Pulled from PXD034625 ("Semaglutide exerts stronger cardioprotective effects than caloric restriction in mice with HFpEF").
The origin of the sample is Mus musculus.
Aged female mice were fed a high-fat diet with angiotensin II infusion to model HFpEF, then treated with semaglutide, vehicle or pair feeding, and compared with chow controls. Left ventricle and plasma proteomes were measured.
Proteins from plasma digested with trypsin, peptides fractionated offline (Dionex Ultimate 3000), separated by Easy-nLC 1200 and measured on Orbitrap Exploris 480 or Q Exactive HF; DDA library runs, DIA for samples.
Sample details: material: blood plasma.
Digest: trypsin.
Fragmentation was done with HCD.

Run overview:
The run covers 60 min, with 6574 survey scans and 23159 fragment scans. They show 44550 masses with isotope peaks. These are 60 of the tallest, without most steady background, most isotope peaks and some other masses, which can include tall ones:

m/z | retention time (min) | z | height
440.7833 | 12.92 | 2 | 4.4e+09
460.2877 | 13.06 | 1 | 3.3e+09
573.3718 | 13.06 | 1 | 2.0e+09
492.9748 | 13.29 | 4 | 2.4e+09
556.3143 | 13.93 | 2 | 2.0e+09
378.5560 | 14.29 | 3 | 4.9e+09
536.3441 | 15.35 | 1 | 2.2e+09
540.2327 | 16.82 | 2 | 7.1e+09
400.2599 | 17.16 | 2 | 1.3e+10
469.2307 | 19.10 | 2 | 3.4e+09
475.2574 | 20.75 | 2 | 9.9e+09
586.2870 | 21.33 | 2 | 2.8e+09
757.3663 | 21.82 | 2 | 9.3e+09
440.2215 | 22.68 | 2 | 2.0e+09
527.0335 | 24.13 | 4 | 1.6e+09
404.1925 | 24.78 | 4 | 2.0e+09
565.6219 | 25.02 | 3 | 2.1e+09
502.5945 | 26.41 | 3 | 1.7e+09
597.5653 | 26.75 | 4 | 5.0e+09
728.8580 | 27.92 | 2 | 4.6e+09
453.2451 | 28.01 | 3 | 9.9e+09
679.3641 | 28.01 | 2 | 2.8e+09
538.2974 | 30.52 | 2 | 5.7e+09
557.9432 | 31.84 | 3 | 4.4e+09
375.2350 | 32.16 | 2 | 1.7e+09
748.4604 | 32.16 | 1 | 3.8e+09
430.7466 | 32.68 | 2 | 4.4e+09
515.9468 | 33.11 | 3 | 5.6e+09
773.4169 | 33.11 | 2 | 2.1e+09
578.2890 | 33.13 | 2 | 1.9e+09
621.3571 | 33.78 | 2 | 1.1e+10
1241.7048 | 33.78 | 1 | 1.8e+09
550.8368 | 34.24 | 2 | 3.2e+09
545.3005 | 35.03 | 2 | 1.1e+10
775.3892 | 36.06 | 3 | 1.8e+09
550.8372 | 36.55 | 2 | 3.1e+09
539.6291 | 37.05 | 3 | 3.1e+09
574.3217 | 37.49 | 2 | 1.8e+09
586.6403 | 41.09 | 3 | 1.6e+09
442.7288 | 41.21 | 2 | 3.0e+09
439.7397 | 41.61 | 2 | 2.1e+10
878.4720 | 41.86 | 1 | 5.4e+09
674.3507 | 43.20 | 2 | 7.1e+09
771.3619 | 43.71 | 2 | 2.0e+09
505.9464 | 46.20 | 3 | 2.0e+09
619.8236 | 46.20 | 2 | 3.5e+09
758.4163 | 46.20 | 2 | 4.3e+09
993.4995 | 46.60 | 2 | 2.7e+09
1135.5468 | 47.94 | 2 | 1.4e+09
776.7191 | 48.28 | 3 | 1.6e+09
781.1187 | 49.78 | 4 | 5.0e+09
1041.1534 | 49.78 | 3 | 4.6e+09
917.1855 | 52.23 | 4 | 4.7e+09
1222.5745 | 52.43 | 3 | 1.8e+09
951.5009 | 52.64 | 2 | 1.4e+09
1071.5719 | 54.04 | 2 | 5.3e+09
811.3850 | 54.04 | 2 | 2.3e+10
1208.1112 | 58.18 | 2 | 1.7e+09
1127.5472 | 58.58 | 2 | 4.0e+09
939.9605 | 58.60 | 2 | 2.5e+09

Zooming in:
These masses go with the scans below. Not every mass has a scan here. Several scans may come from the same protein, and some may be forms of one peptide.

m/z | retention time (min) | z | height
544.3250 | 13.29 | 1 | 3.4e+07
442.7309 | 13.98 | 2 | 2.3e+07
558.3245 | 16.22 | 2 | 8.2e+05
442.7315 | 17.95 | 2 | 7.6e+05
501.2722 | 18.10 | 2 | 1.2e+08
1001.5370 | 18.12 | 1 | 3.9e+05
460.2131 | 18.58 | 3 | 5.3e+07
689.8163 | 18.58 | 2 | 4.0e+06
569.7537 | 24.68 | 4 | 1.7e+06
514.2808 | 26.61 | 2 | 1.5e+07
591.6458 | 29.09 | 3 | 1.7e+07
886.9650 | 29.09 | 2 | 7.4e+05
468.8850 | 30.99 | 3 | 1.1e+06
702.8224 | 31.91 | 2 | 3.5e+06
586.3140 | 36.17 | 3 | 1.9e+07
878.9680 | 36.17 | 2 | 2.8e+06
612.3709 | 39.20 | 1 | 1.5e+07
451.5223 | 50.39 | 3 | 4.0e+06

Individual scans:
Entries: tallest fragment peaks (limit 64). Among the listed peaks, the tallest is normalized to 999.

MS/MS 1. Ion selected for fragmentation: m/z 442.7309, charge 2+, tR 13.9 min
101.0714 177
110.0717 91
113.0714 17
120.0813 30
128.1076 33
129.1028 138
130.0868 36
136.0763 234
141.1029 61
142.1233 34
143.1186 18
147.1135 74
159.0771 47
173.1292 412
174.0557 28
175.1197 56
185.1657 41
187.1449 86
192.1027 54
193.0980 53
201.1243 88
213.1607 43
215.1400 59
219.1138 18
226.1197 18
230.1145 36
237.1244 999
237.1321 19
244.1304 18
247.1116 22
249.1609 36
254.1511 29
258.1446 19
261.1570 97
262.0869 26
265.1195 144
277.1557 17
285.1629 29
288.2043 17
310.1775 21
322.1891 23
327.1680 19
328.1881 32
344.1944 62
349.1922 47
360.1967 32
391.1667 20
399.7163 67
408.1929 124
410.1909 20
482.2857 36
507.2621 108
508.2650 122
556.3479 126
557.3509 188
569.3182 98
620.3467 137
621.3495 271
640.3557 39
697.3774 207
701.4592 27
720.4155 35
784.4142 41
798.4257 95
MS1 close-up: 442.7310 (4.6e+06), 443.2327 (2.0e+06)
Best candidate: TYLVM(ox)NK
Est. probability: 99%
Interpreted peaks: y(1) (147.1135); y(2) (261.1570); y(3) (408.1929); y(4) (507.2621); y(5) (620.3467); b(2) (265.1195); y(1)-H2O (129.1028); y(1)-NH3 (130.0868); y(2)-NH3 (244.1304); y(3)-CH4SO (344.1944); y(3)-NH3 (391.1667); y(5)-CH4SO (556.3479); b(2)-H2O (247.1116); b(3)-H2O (360.1967); a(2) (237.1244); imm. Y (136.0763)

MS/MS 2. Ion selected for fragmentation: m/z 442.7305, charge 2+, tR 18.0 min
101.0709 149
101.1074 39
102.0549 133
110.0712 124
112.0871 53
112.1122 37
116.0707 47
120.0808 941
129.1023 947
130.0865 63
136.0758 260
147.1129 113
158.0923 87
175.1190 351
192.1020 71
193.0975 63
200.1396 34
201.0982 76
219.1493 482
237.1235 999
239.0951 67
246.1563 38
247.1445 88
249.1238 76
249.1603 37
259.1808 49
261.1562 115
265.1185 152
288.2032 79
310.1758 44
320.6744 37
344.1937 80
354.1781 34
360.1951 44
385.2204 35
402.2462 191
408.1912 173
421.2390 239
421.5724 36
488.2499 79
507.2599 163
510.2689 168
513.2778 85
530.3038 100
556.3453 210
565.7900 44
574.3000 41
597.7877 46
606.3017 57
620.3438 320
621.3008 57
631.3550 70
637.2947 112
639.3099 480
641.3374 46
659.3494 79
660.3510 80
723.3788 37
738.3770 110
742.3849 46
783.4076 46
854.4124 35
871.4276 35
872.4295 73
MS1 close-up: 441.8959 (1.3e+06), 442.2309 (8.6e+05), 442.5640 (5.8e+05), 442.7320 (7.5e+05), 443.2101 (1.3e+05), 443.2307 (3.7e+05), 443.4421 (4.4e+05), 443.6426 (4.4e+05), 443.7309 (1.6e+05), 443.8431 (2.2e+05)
The same precursor as scan 1, but 4 min later. Recurring here: scan 1's b(2), y(1), y(2), y(3), y(4) and y(5).
Best candidate: TYLVM(ox)NK
Est. probability: 99%
Interpreted peaks: y(1) (147.1129); y(2) (261.1562); y(3) (408.1912); y(4) (507.2599); y(5) (620.3438); y(6) (783.4076); b(2) (265.1185); y(1)-H2O (129.1023); y(1)-NH3 (130.0865); y(3)-CH4SO (344.1937); y(5)-CH4SO (556.3453); b(3)-H2O (360.1951); b(5)-H2O (606.3017); a(2) (237.1235); imm. K (101.1074); imm. Y (136.0758)

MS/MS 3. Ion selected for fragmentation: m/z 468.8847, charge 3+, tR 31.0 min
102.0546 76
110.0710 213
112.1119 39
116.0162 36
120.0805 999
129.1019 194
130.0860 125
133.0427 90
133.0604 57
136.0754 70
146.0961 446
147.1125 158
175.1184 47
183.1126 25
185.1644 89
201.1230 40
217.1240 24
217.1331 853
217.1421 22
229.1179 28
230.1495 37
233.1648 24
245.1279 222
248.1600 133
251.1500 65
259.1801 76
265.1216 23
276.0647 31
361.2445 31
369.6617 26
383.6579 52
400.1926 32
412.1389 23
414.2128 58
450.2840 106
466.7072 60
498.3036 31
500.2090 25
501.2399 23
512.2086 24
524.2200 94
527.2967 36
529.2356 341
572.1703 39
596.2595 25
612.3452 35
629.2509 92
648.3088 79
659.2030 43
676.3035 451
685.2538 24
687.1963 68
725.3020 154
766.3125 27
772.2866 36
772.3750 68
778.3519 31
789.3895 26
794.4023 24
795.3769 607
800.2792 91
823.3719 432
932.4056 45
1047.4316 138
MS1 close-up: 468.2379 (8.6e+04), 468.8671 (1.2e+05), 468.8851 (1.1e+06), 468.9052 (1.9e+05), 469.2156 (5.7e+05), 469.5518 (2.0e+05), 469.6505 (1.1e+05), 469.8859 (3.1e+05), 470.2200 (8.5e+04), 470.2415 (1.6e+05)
Best candidate: (+26)-AFIDC(cam)C(cam)NHITK
Est. probability: 80%
Interpreted peaks: y(1) (147.1125); y(2) (248.1600); y(3) (361.2445); y(4) (498.3036); y(5) (612.3452); y(6) (772.3750); y(7) (932.4056); y(7) 2+ (466.7072); y(8) (1047.4316); y(8) 2+ (524.2200); b(2) (245.1279); y(1)-H2O (129.1019); y(1)-NH3 (130.0860); y(2)-H2O (230.1495); a(2) (217.1331); internal-ID-CO (201.1230); internal-ID (229.1179); internal-HI (251.1500); internal-DC(cam) (276.0647); internal-C(cam)NH (412.1389); internal-C(cam)C(cam)NH (572.1703); imm. H (110.0710); imm. F (120.0805); imm. C(cam) (133.0427)

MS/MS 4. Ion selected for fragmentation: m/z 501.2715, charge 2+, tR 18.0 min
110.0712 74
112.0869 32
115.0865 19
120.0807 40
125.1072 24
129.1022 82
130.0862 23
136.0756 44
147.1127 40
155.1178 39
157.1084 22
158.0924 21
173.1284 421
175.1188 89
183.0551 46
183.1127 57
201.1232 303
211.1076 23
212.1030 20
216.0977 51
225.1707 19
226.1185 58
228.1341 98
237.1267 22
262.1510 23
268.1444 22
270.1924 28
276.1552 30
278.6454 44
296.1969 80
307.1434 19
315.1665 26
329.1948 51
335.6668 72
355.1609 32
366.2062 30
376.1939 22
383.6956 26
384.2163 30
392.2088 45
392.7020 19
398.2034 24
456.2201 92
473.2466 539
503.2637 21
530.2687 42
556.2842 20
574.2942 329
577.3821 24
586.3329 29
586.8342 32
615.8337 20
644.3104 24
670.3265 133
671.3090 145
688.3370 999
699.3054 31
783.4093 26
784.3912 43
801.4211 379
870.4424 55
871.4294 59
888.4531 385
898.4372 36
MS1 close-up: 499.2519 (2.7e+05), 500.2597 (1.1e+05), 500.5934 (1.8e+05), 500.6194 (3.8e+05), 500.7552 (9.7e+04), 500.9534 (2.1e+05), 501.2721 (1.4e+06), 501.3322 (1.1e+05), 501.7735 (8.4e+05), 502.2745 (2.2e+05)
Best candidate: LSINTPNSR
Est. probability: 99%
Interpreted peaks: y(1) (175.1188); y(2) (262.1510); y(3) (376.1939); y(4) (473.2466); y(4) 2+ (237.1267); y(5) (574.2942); y(6) (688.3370); y(7) (801.4211); y(8) (888.4531); b(2) (201.1232); y(1)-H2O (157.1084); y(1)-NH3 (158.0924); y(4)-NH3 (456.2201); y(5)-H2O (556.2842); y(5)-H2O 2+ (278.6454); y(6)-H2O (670.3265); y(6)-NH3 (671.3090); y(6)-H2O 2+ (335.6668); y(7)-H2O (783.4093); y(7)-NH3 (784.3912); y(7)-H2O 2+ (392.2088); y(7)-NH3 2+ (392.7020); y(8)-H2O (870.4424); y(8)-NH3 (871.4294); b(2)-H2O (183.1127); b(3)-H2O (296.1969); a(2) (173.1284); internal-PN (212.1030); internal-NT (216.0977); internal-IN (228.1341); internal-SIN (315.1665); imm. R-NH3 (112.0869)

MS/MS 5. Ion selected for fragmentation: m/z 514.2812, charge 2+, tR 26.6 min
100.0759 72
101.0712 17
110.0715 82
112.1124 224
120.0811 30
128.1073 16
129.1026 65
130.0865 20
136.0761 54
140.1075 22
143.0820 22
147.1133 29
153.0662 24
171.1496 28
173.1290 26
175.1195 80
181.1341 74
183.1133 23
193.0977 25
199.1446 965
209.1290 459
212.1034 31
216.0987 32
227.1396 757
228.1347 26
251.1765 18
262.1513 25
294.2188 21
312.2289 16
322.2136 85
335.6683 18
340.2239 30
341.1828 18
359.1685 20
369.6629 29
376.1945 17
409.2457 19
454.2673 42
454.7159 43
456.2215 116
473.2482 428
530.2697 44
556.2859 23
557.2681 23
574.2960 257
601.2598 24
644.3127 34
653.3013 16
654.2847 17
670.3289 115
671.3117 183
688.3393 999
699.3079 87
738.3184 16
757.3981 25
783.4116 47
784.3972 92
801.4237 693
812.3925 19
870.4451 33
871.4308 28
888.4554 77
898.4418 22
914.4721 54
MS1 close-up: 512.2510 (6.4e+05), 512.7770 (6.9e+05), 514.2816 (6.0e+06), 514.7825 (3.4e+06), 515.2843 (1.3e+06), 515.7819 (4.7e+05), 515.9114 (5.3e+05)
Against scan 4, the neutral mass is about 26.02 Da heavier. Recurring here: scan 4's y(1), y(2), y(3), y(4), y(5), y(6), y(7) and y(8). Shifted by that mass: that scan's b(2) to 227.1396.
Best candidate: (+26)-LSINTPNSR
Est. probability: 85%
Interpreted peaks: y(1) (175.1195); y(2) (262.1513); y(3) (376.1945); y(4) (473.2482); y(5) (574.2960); y(6) (688.3393); y(7) (801.4237); y(8) (888.4554); b(1) (140.1075); b(2) (227.1396); b(3) (340.2239); b(4) (454.2673); y(3)-NH3 (359.1685); y(4)-NH3 (456.2215); y(5)-H2O (556.2859); y(5)-NH3 (557.2681); y(6)-H2O (670.3289); y(6)-NH3 (671.3117); y(6)-H2O 2+ (335.6683); y(7)-H2O (783.4116); y(7)-NH3 (784.3972); y(8)-H2O (870.4451); y(8)-NH3 (871.4308); b(2)-H2O (209.1290); b(3)-H2O (322.2136); a(1) (112.1124); a(2) (199.1446); a(3) (312.2289); internal-PN (212.1034); internal-NT (216.0987); internal-IN (228.1347)

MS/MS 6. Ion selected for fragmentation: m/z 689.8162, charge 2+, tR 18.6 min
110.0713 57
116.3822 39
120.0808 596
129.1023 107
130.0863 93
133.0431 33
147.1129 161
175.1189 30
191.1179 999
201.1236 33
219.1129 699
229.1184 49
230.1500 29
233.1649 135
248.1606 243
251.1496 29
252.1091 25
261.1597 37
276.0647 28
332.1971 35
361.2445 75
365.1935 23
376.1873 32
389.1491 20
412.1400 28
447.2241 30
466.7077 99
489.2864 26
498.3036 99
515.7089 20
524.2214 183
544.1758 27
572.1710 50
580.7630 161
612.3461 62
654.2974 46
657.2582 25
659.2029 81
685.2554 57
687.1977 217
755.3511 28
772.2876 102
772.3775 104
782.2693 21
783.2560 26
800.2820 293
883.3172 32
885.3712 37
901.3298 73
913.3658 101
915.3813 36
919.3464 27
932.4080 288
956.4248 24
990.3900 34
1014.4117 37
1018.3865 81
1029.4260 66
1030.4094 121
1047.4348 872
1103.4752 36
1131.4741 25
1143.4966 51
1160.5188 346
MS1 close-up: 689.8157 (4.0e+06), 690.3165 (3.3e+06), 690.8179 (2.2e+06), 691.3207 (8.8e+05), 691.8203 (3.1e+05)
Best candidate: AFIDC(cam)C(cam)NHITK
Est. probability: 99%
Interpreted peaks: y(1) (147.1129); y(2) (248.1606); y(3) (361.2445); y(4) (498.3036); y(5) (612.3461); y(6) (772.3775); y(7) (932.4080); y(7) 2+ (466.7077); y(8) (1047.4348); y(8) 2+ (524.2214); y(9) (1160.5188); y(9) 2+ (580.7630); y(10) 2+ (654.2974); b(2) (219.1129); b(3) (332.1971); b(4) (447.2241); b(8) (1018.3865); b(9) (1131.4741); y(1)-H2O (129.1023); y(1)-NH3 (130.0863); y(2)-H2O (230.1500); y(6)-NH3 (755.3511); y(7)-NH3 (915.3813); y(8)-H2O (1029.4260); y(8)-NH3 (1030.4094); y(8)-NH3 2+ (515.7089); y(9)-NH3 (1143.4966); a(2) (191.1179); a(8) (990.3900); a(9) (1103.4752); internal-ID-CO (201.1236); internal-ID (229.1184); internal-FI-CO (233.1649); internal-HI (251.1496); internal-NH (252.1091); internal-FI (261.1597); internal-DC(cam) (276.0647); internal-NHI (365.1935); internal-FID (376.1873); internal-IDC(cam) (389.1491); internal-C(cam)NH (412.1400); internal-C(cam)C(cam)NH (572.1710); imm. H (110.0713); imm. F (120.0808); imm. C(cam) (133.0431)

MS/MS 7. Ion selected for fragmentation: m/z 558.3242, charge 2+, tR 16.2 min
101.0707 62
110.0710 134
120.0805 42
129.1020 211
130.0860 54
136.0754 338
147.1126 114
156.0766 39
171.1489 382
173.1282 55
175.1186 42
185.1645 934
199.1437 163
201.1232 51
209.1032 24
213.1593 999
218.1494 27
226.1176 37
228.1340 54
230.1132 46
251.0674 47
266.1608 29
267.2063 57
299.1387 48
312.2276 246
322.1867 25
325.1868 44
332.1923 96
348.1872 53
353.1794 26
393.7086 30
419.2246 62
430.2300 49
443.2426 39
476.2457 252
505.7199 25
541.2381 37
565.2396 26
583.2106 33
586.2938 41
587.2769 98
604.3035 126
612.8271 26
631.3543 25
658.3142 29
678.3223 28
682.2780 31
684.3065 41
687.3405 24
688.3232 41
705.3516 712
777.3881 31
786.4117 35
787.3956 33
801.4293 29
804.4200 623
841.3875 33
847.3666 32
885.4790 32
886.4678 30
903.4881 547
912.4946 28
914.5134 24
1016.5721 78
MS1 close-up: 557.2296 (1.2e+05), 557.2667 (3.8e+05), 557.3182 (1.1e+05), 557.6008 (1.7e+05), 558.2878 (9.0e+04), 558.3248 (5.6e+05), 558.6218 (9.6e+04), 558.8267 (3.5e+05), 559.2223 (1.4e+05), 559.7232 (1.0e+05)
Best candidate: VLVVTQGSNAK
Est. probability: 99%
Interpreted peaks: y(1) (147.1126); y(2) (218.1494); y(3) (332.1923); y(4) (419.2246); y(5) (476.2457); y(6) (604.3035); y(7) (705.3516); y(7) 2+ (353.1794); y(8) (804.4200); y(9) (903.4881); y(10) (1016.5721); b(2) (213.1593); b(3) (312.2276); y(1)-H2O (129.1020); y(1)-NH3 (130.0860); y(2)-NH3 (201.1232); y(5)-NH3 2+ (230.1132); y(6)-H2O (586.2938); y(6)-NH3 (587.2769); y(7)-H2O (687.3405); y(7)-NH3 (688.3232); y(8)-H2O (786.4117); y(8)-NH3 (787.3956); y(8)-H2O 2+ (393.7086); y(9)-H2O (885.4790); y(9)-NH3 (886.4678); y(9)-H2O 2+ (443.2426); a(2) (185.1645); internal-VV-CO (171.1489); internal-VV (199.1437); imm. Q (101.0707)

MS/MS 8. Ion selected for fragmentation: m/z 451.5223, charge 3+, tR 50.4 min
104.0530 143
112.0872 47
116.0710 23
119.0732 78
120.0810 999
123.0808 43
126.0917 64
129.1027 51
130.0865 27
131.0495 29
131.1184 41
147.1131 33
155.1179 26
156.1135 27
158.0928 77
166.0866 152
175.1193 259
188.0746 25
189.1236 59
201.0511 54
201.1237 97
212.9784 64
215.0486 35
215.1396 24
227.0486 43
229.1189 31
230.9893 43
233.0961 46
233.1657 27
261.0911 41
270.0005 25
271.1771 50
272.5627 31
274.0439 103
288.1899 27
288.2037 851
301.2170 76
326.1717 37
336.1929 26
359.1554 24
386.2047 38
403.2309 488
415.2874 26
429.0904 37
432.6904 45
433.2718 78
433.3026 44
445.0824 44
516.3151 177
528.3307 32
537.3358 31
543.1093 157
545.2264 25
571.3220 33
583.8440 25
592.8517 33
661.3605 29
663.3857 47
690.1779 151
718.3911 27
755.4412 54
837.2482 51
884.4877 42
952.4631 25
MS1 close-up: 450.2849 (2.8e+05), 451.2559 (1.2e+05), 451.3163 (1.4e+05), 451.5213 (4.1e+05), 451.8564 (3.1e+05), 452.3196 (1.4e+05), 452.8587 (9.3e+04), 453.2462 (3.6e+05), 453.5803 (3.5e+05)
Best candidate: VM(ox)QDFFIDLR + an iron(III) ion in place of three protons (+52.911 Da) (site open)
Est. probability: 90%
Interpreted peaks: y(1) (175.1193); y(2) (288.2037); y(3) (403.2309); y(4) (516.3151); y(5) (663.3857); b(4) (543.1093); b(5) (690.1779); b(6) (837.2482); y(1)-NH3 (158.0928); y(2)-NH3 (271.1771); y(3)-NH3 (386.2047); internal-ID-CO (201.1237); internal-ID (229.1189); imm. M (104.0530); imm. R-NH3 (112.0872); imm. F (120.0810)

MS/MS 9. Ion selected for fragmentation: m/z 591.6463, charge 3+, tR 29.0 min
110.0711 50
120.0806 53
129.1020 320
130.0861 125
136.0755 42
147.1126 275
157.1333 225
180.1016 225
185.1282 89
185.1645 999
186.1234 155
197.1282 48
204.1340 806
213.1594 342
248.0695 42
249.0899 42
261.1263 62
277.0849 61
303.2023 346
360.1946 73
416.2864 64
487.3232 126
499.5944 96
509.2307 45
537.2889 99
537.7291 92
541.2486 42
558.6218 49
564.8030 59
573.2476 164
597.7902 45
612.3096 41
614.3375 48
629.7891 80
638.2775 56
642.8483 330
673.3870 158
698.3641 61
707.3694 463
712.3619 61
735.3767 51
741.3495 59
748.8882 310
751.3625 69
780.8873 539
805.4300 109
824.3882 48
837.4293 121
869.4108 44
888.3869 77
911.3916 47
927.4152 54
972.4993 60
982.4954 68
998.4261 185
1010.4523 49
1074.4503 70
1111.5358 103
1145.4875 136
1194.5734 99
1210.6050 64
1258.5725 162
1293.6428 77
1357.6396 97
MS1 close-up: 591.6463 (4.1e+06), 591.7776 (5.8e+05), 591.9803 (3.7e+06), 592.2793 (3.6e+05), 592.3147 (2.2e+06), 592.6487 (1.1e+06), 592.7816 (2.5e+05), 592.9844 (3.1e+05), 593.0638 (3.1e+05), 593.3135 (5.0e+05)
Best candidate: VLM(ox)EGVRPSN(deam)ADALVGK
Est. probability: 95%
Interpreted peaks: y(1) (147.1126); y(2) (204.1340); y(3) (303.2023); y(4) (416.2864); y(5) (487.3232); y(7) (673.3870); y(10) (972.4993); y(11) 2+ (564.8030); y(12) 2+ (614.3375); y(13) 2+ (642.8483); y(14) 2+ (707.3694); y(15) 2+ (780.8873); y(16) 2+ (837.4293); y(16) 3+ (558.6218); b(2) (213.1594); b(3) (360.1946); b(13) (1357.6396); y(1)-H2O (129.1020); y(1)-NH3 (130.0861); y(2)-H2O (186.1234); y(14)-H2O 2+ (698.3641); y(15)-CH4SO 2+ (748.8882); y(16)-CH4SO 2+ (805.4300); b(13)-CH4SO (1293.6428); a(2) (185.1645); internal-AL-CO (157.1333); internal-AL (185.1282); internal-M(ox)E-CO (249.0899); internal-LM(ox) (261.1263); internal-M(ox)E (277.0849)

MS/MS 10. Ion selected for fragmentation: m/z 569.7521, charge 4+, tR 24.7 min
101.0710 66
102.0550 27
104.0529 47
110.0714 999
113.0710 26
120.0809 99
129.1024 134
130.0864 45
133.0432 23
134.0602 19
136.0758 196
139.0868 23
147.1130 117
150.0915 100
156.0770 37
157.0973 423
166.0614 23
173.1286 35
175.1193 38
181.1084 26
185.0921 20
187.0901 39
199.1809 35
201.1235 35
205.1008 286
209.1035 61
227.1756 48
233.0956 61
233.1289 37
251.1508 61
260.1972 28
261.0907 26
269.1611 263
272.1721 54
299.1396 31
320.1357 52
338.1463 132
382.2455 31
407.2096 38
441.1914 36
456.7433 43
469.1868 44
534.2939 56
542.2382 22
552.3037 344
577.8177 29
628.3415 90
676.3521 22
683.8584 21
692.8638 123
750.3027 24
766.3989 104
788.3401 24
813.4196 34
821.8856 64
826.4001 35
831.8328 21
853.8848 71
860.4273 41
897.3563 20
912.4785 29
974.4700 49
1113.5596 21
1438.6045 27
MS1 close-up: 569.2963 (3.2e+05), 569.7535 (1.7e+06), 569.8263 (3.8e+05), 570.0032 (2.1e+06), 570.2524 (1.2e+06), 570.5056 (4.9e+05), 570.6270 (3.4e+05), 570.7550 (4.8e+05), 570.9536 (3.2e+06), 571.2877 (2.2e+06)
Best candidate: TMEAHPYSTM(ox)HNSNNYLHL
Est. probability: 65%
Other possibilities: TMEAHP(ox)YSTMHNSNNYLHL, 10%; TMEAHPYSTMH(ox)NSNNYLHL, 10%
Localization is not certain.
Interpreted peaks under the best match: y(2) (269.1611); y(3) (382.2455); y(7) (860.4273); y(8) (974.4700); y(14) 2+ (853.8848); b(2) (233.0956); y(2)-H2O (251.1508); y(14)-CH4SO 2+ (821.8856); a(2) (205.1008); internal-EAH-H2O (320.1357); internal-EAH (338.1463); internal-MEAH (469.1868); imm. E (102.0550); imm. M (104.0529); imm. H (110.0714); imm. Y (136.0758)

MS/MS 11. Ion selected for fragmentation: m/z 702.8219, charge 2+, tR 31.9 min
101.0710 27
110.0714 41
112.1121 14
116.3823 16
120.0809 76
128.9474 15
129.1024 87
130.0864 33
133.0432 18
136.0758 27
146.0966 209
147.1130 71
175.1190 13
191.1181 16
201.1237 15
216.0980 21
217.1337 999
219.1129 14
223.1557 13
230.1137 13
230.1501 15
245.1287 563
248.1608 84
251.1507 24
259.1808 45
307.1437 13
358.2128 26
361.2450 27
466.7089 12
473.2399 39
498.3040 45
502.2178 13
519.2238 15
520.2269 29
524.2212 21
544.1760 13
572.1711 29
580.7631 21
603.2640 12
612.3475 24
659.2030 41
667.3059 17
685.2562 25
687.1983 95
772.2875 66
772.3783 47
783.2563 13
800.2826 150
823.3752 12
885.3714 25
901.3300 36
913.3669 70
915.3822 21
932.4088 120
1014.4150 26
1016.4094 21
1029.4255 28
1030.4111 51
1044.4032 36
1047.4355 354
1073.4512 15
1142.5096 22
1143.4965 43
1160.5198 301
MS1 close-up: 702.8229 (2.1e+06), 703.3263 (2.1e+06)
Best candidate: (+26)-AFIDC(cam)C(cam)NHITK
Est. probability: 25%
Interpreted peaks: y(1) (147.1130); y(2) (248.1608); y(3) (361.2450); y(4) (498.3040); y(5) (612.3475); y(6) (772.3783); y(7) (932.4088); y(7) 2+ (466.7089); y(8) (1047.4355); y(8) 2+ (524.2212); y(9) (1160.5198); y(9) 2+ (580.7631); b(2) (245.1287); b(3) (358.2128); b(4) (473.2399); b(8) (1044.4032); y(1)-H2O (129.1024); y(1)-NH3 (130.0864); y(2)-H2O (230.1501); y(7)-NH3 (915.3822); y(8)-H2O (1029.4255); y(8)-NH3 (1030.4111); y(9)-H2O (1142.5096); y(9)-NH3 (1143.4965); a(2) (217.1337); a(8) (1016.4094); internal-HI-CO (223.1557); internal-HI (251.1507); internal-C(cam)C(cam)NH (572.1711); imm. H (110.0714); imm. F (120.0809); imm. C(cam) (133.0432)

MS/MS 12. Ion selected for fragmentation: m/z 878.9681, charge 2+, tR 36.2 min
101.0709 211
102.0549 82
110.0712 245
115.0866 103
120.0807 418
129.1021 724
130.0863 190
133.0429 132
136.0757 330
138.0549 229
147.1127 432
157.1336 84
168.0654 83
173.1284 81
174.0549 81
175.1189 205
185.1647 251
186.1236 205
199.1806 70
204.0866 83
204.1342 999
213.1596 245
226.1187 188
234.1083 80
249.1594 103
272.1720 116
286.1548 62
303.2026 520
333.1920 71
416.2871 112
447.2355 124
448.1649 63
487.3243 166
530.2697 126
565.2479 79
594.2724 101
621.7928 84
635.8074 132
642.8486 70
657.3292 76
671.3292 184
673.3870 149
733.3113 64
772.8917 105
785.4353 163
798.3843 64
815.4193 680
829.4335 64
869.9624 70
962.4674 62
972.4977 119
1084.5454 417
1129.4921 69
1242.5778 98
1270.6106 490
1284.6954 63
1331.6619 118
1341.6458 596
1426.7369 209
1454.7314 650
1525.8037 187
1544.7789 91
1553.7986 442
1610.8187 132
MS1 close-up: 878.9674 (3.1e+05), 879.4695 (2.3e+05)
Compared with scan 9, the neutral mass is about 16.00 Da lighter. Recurring here: that scan's y(1), y(2), y(3), y(4), y(5), y(7), y(10) and y(13) 2+. Moved by the same mass, divided by the ion's charge: that scan's b(13) to 1341.6458, y(15) 2+ to 772.8917, y(16) 2+ to 829.4335.
Best candidate: VLMEGVRPSN(deam)ADALVGK
Est. probability: 98%
Interpreted peaks: y(1) (147.1127); y(2) (204.1342); y(3) (303.2026); y(4) (416.2871); y(5) (487.3243); y(7) (673.3870); y(10) (972.4977); y(13) (1284.6954); y(13) 2+ (642.8486); y(15) (1544.7789); y(15) 2+ (772.8917); y(16) 2+ (829.4335); b(2) (213.1596); b(5) (530.2697); b(7) (785.4353); b(10) (1084.5454); b(12) (1270.6106); b(12) 2+ (635.8074); b(13) (1341.6458); b(13) 2+ (671.3292); b(14) (1454.7314); b(15) (1553.7986); b(16) (1610.8187); y(1)-H2O (129.1021); y(1)-NH3 (130.0863); y(2)-H2O (186.1236); a(2) (185.1647); a(14) (1426.7369); a(15) (1525.8037); prec-H2O 2+ (869.9624); imm. E (102.0549)

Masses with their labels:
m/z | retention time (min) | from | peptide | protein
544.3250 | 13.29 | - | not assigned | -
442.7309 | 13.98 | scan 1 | TYLVM(ox)NK | C3
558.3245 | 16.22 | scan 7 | VLVVTQGSNAK | C3
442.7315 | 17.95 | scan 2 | TYLVM(ox)NK | C3
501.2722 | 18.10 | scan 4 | LSINTPNSR | C3
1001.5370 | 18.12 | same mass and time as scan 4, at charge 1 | LSINTPNSR | C3
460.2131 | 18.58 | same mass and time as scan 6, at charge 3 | AFIDC(cam)C(cam)NHITK | C3
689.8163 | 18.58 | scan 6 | AFIDC(cam)C(cam)NHITK | C3
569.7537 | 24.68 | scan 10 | TMEAHPYSTM(ox)HNSNNYLHL (site uncertain) | C3
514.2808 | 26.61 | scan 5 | (+26)-LSINTPNSR | C3
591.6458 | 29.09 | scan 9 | VLM(ox)EGVRPSN(deam)ADALVGK | C3
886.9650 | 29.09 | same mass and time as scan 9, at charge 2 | VLM(ox)EGVRPSN(deam)ADALVGK | C3
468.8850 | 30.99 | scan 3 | (+26)-AFIDC(cam)C(cam)NHITK (uncertain) | C3, if the peptide is right
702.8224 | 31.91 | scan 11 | (+26)-AFIDC(cam)C(cam)NHITK (only a guess) | C3, if the peptide is right
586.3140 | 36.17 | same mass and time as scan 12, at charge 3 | VLMEGVRPSN(deam)ADALVGK | C3
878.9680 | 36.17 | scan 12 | VLMEGVRPSN(deam)ADALVGK | C3
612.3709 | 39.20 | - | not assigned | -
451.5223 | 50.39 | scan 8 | VM(ox)QDFFIDLR, carrying an iron(III) ion in place of three protons (+52.911 Da) at an undetermined site | C3

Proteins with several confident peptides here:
- Scans 1, 2, 4, 5, 6, 7, 8, 9, 10 and 12: 7 peptides of Complement C3 (C3, P01027). These scans cover residues 307-323, 388-398, 409-417, 440-458, 491-497, 723-733 and 825-834 of its 1663 residues. Scans 3 and 11 may belong here too.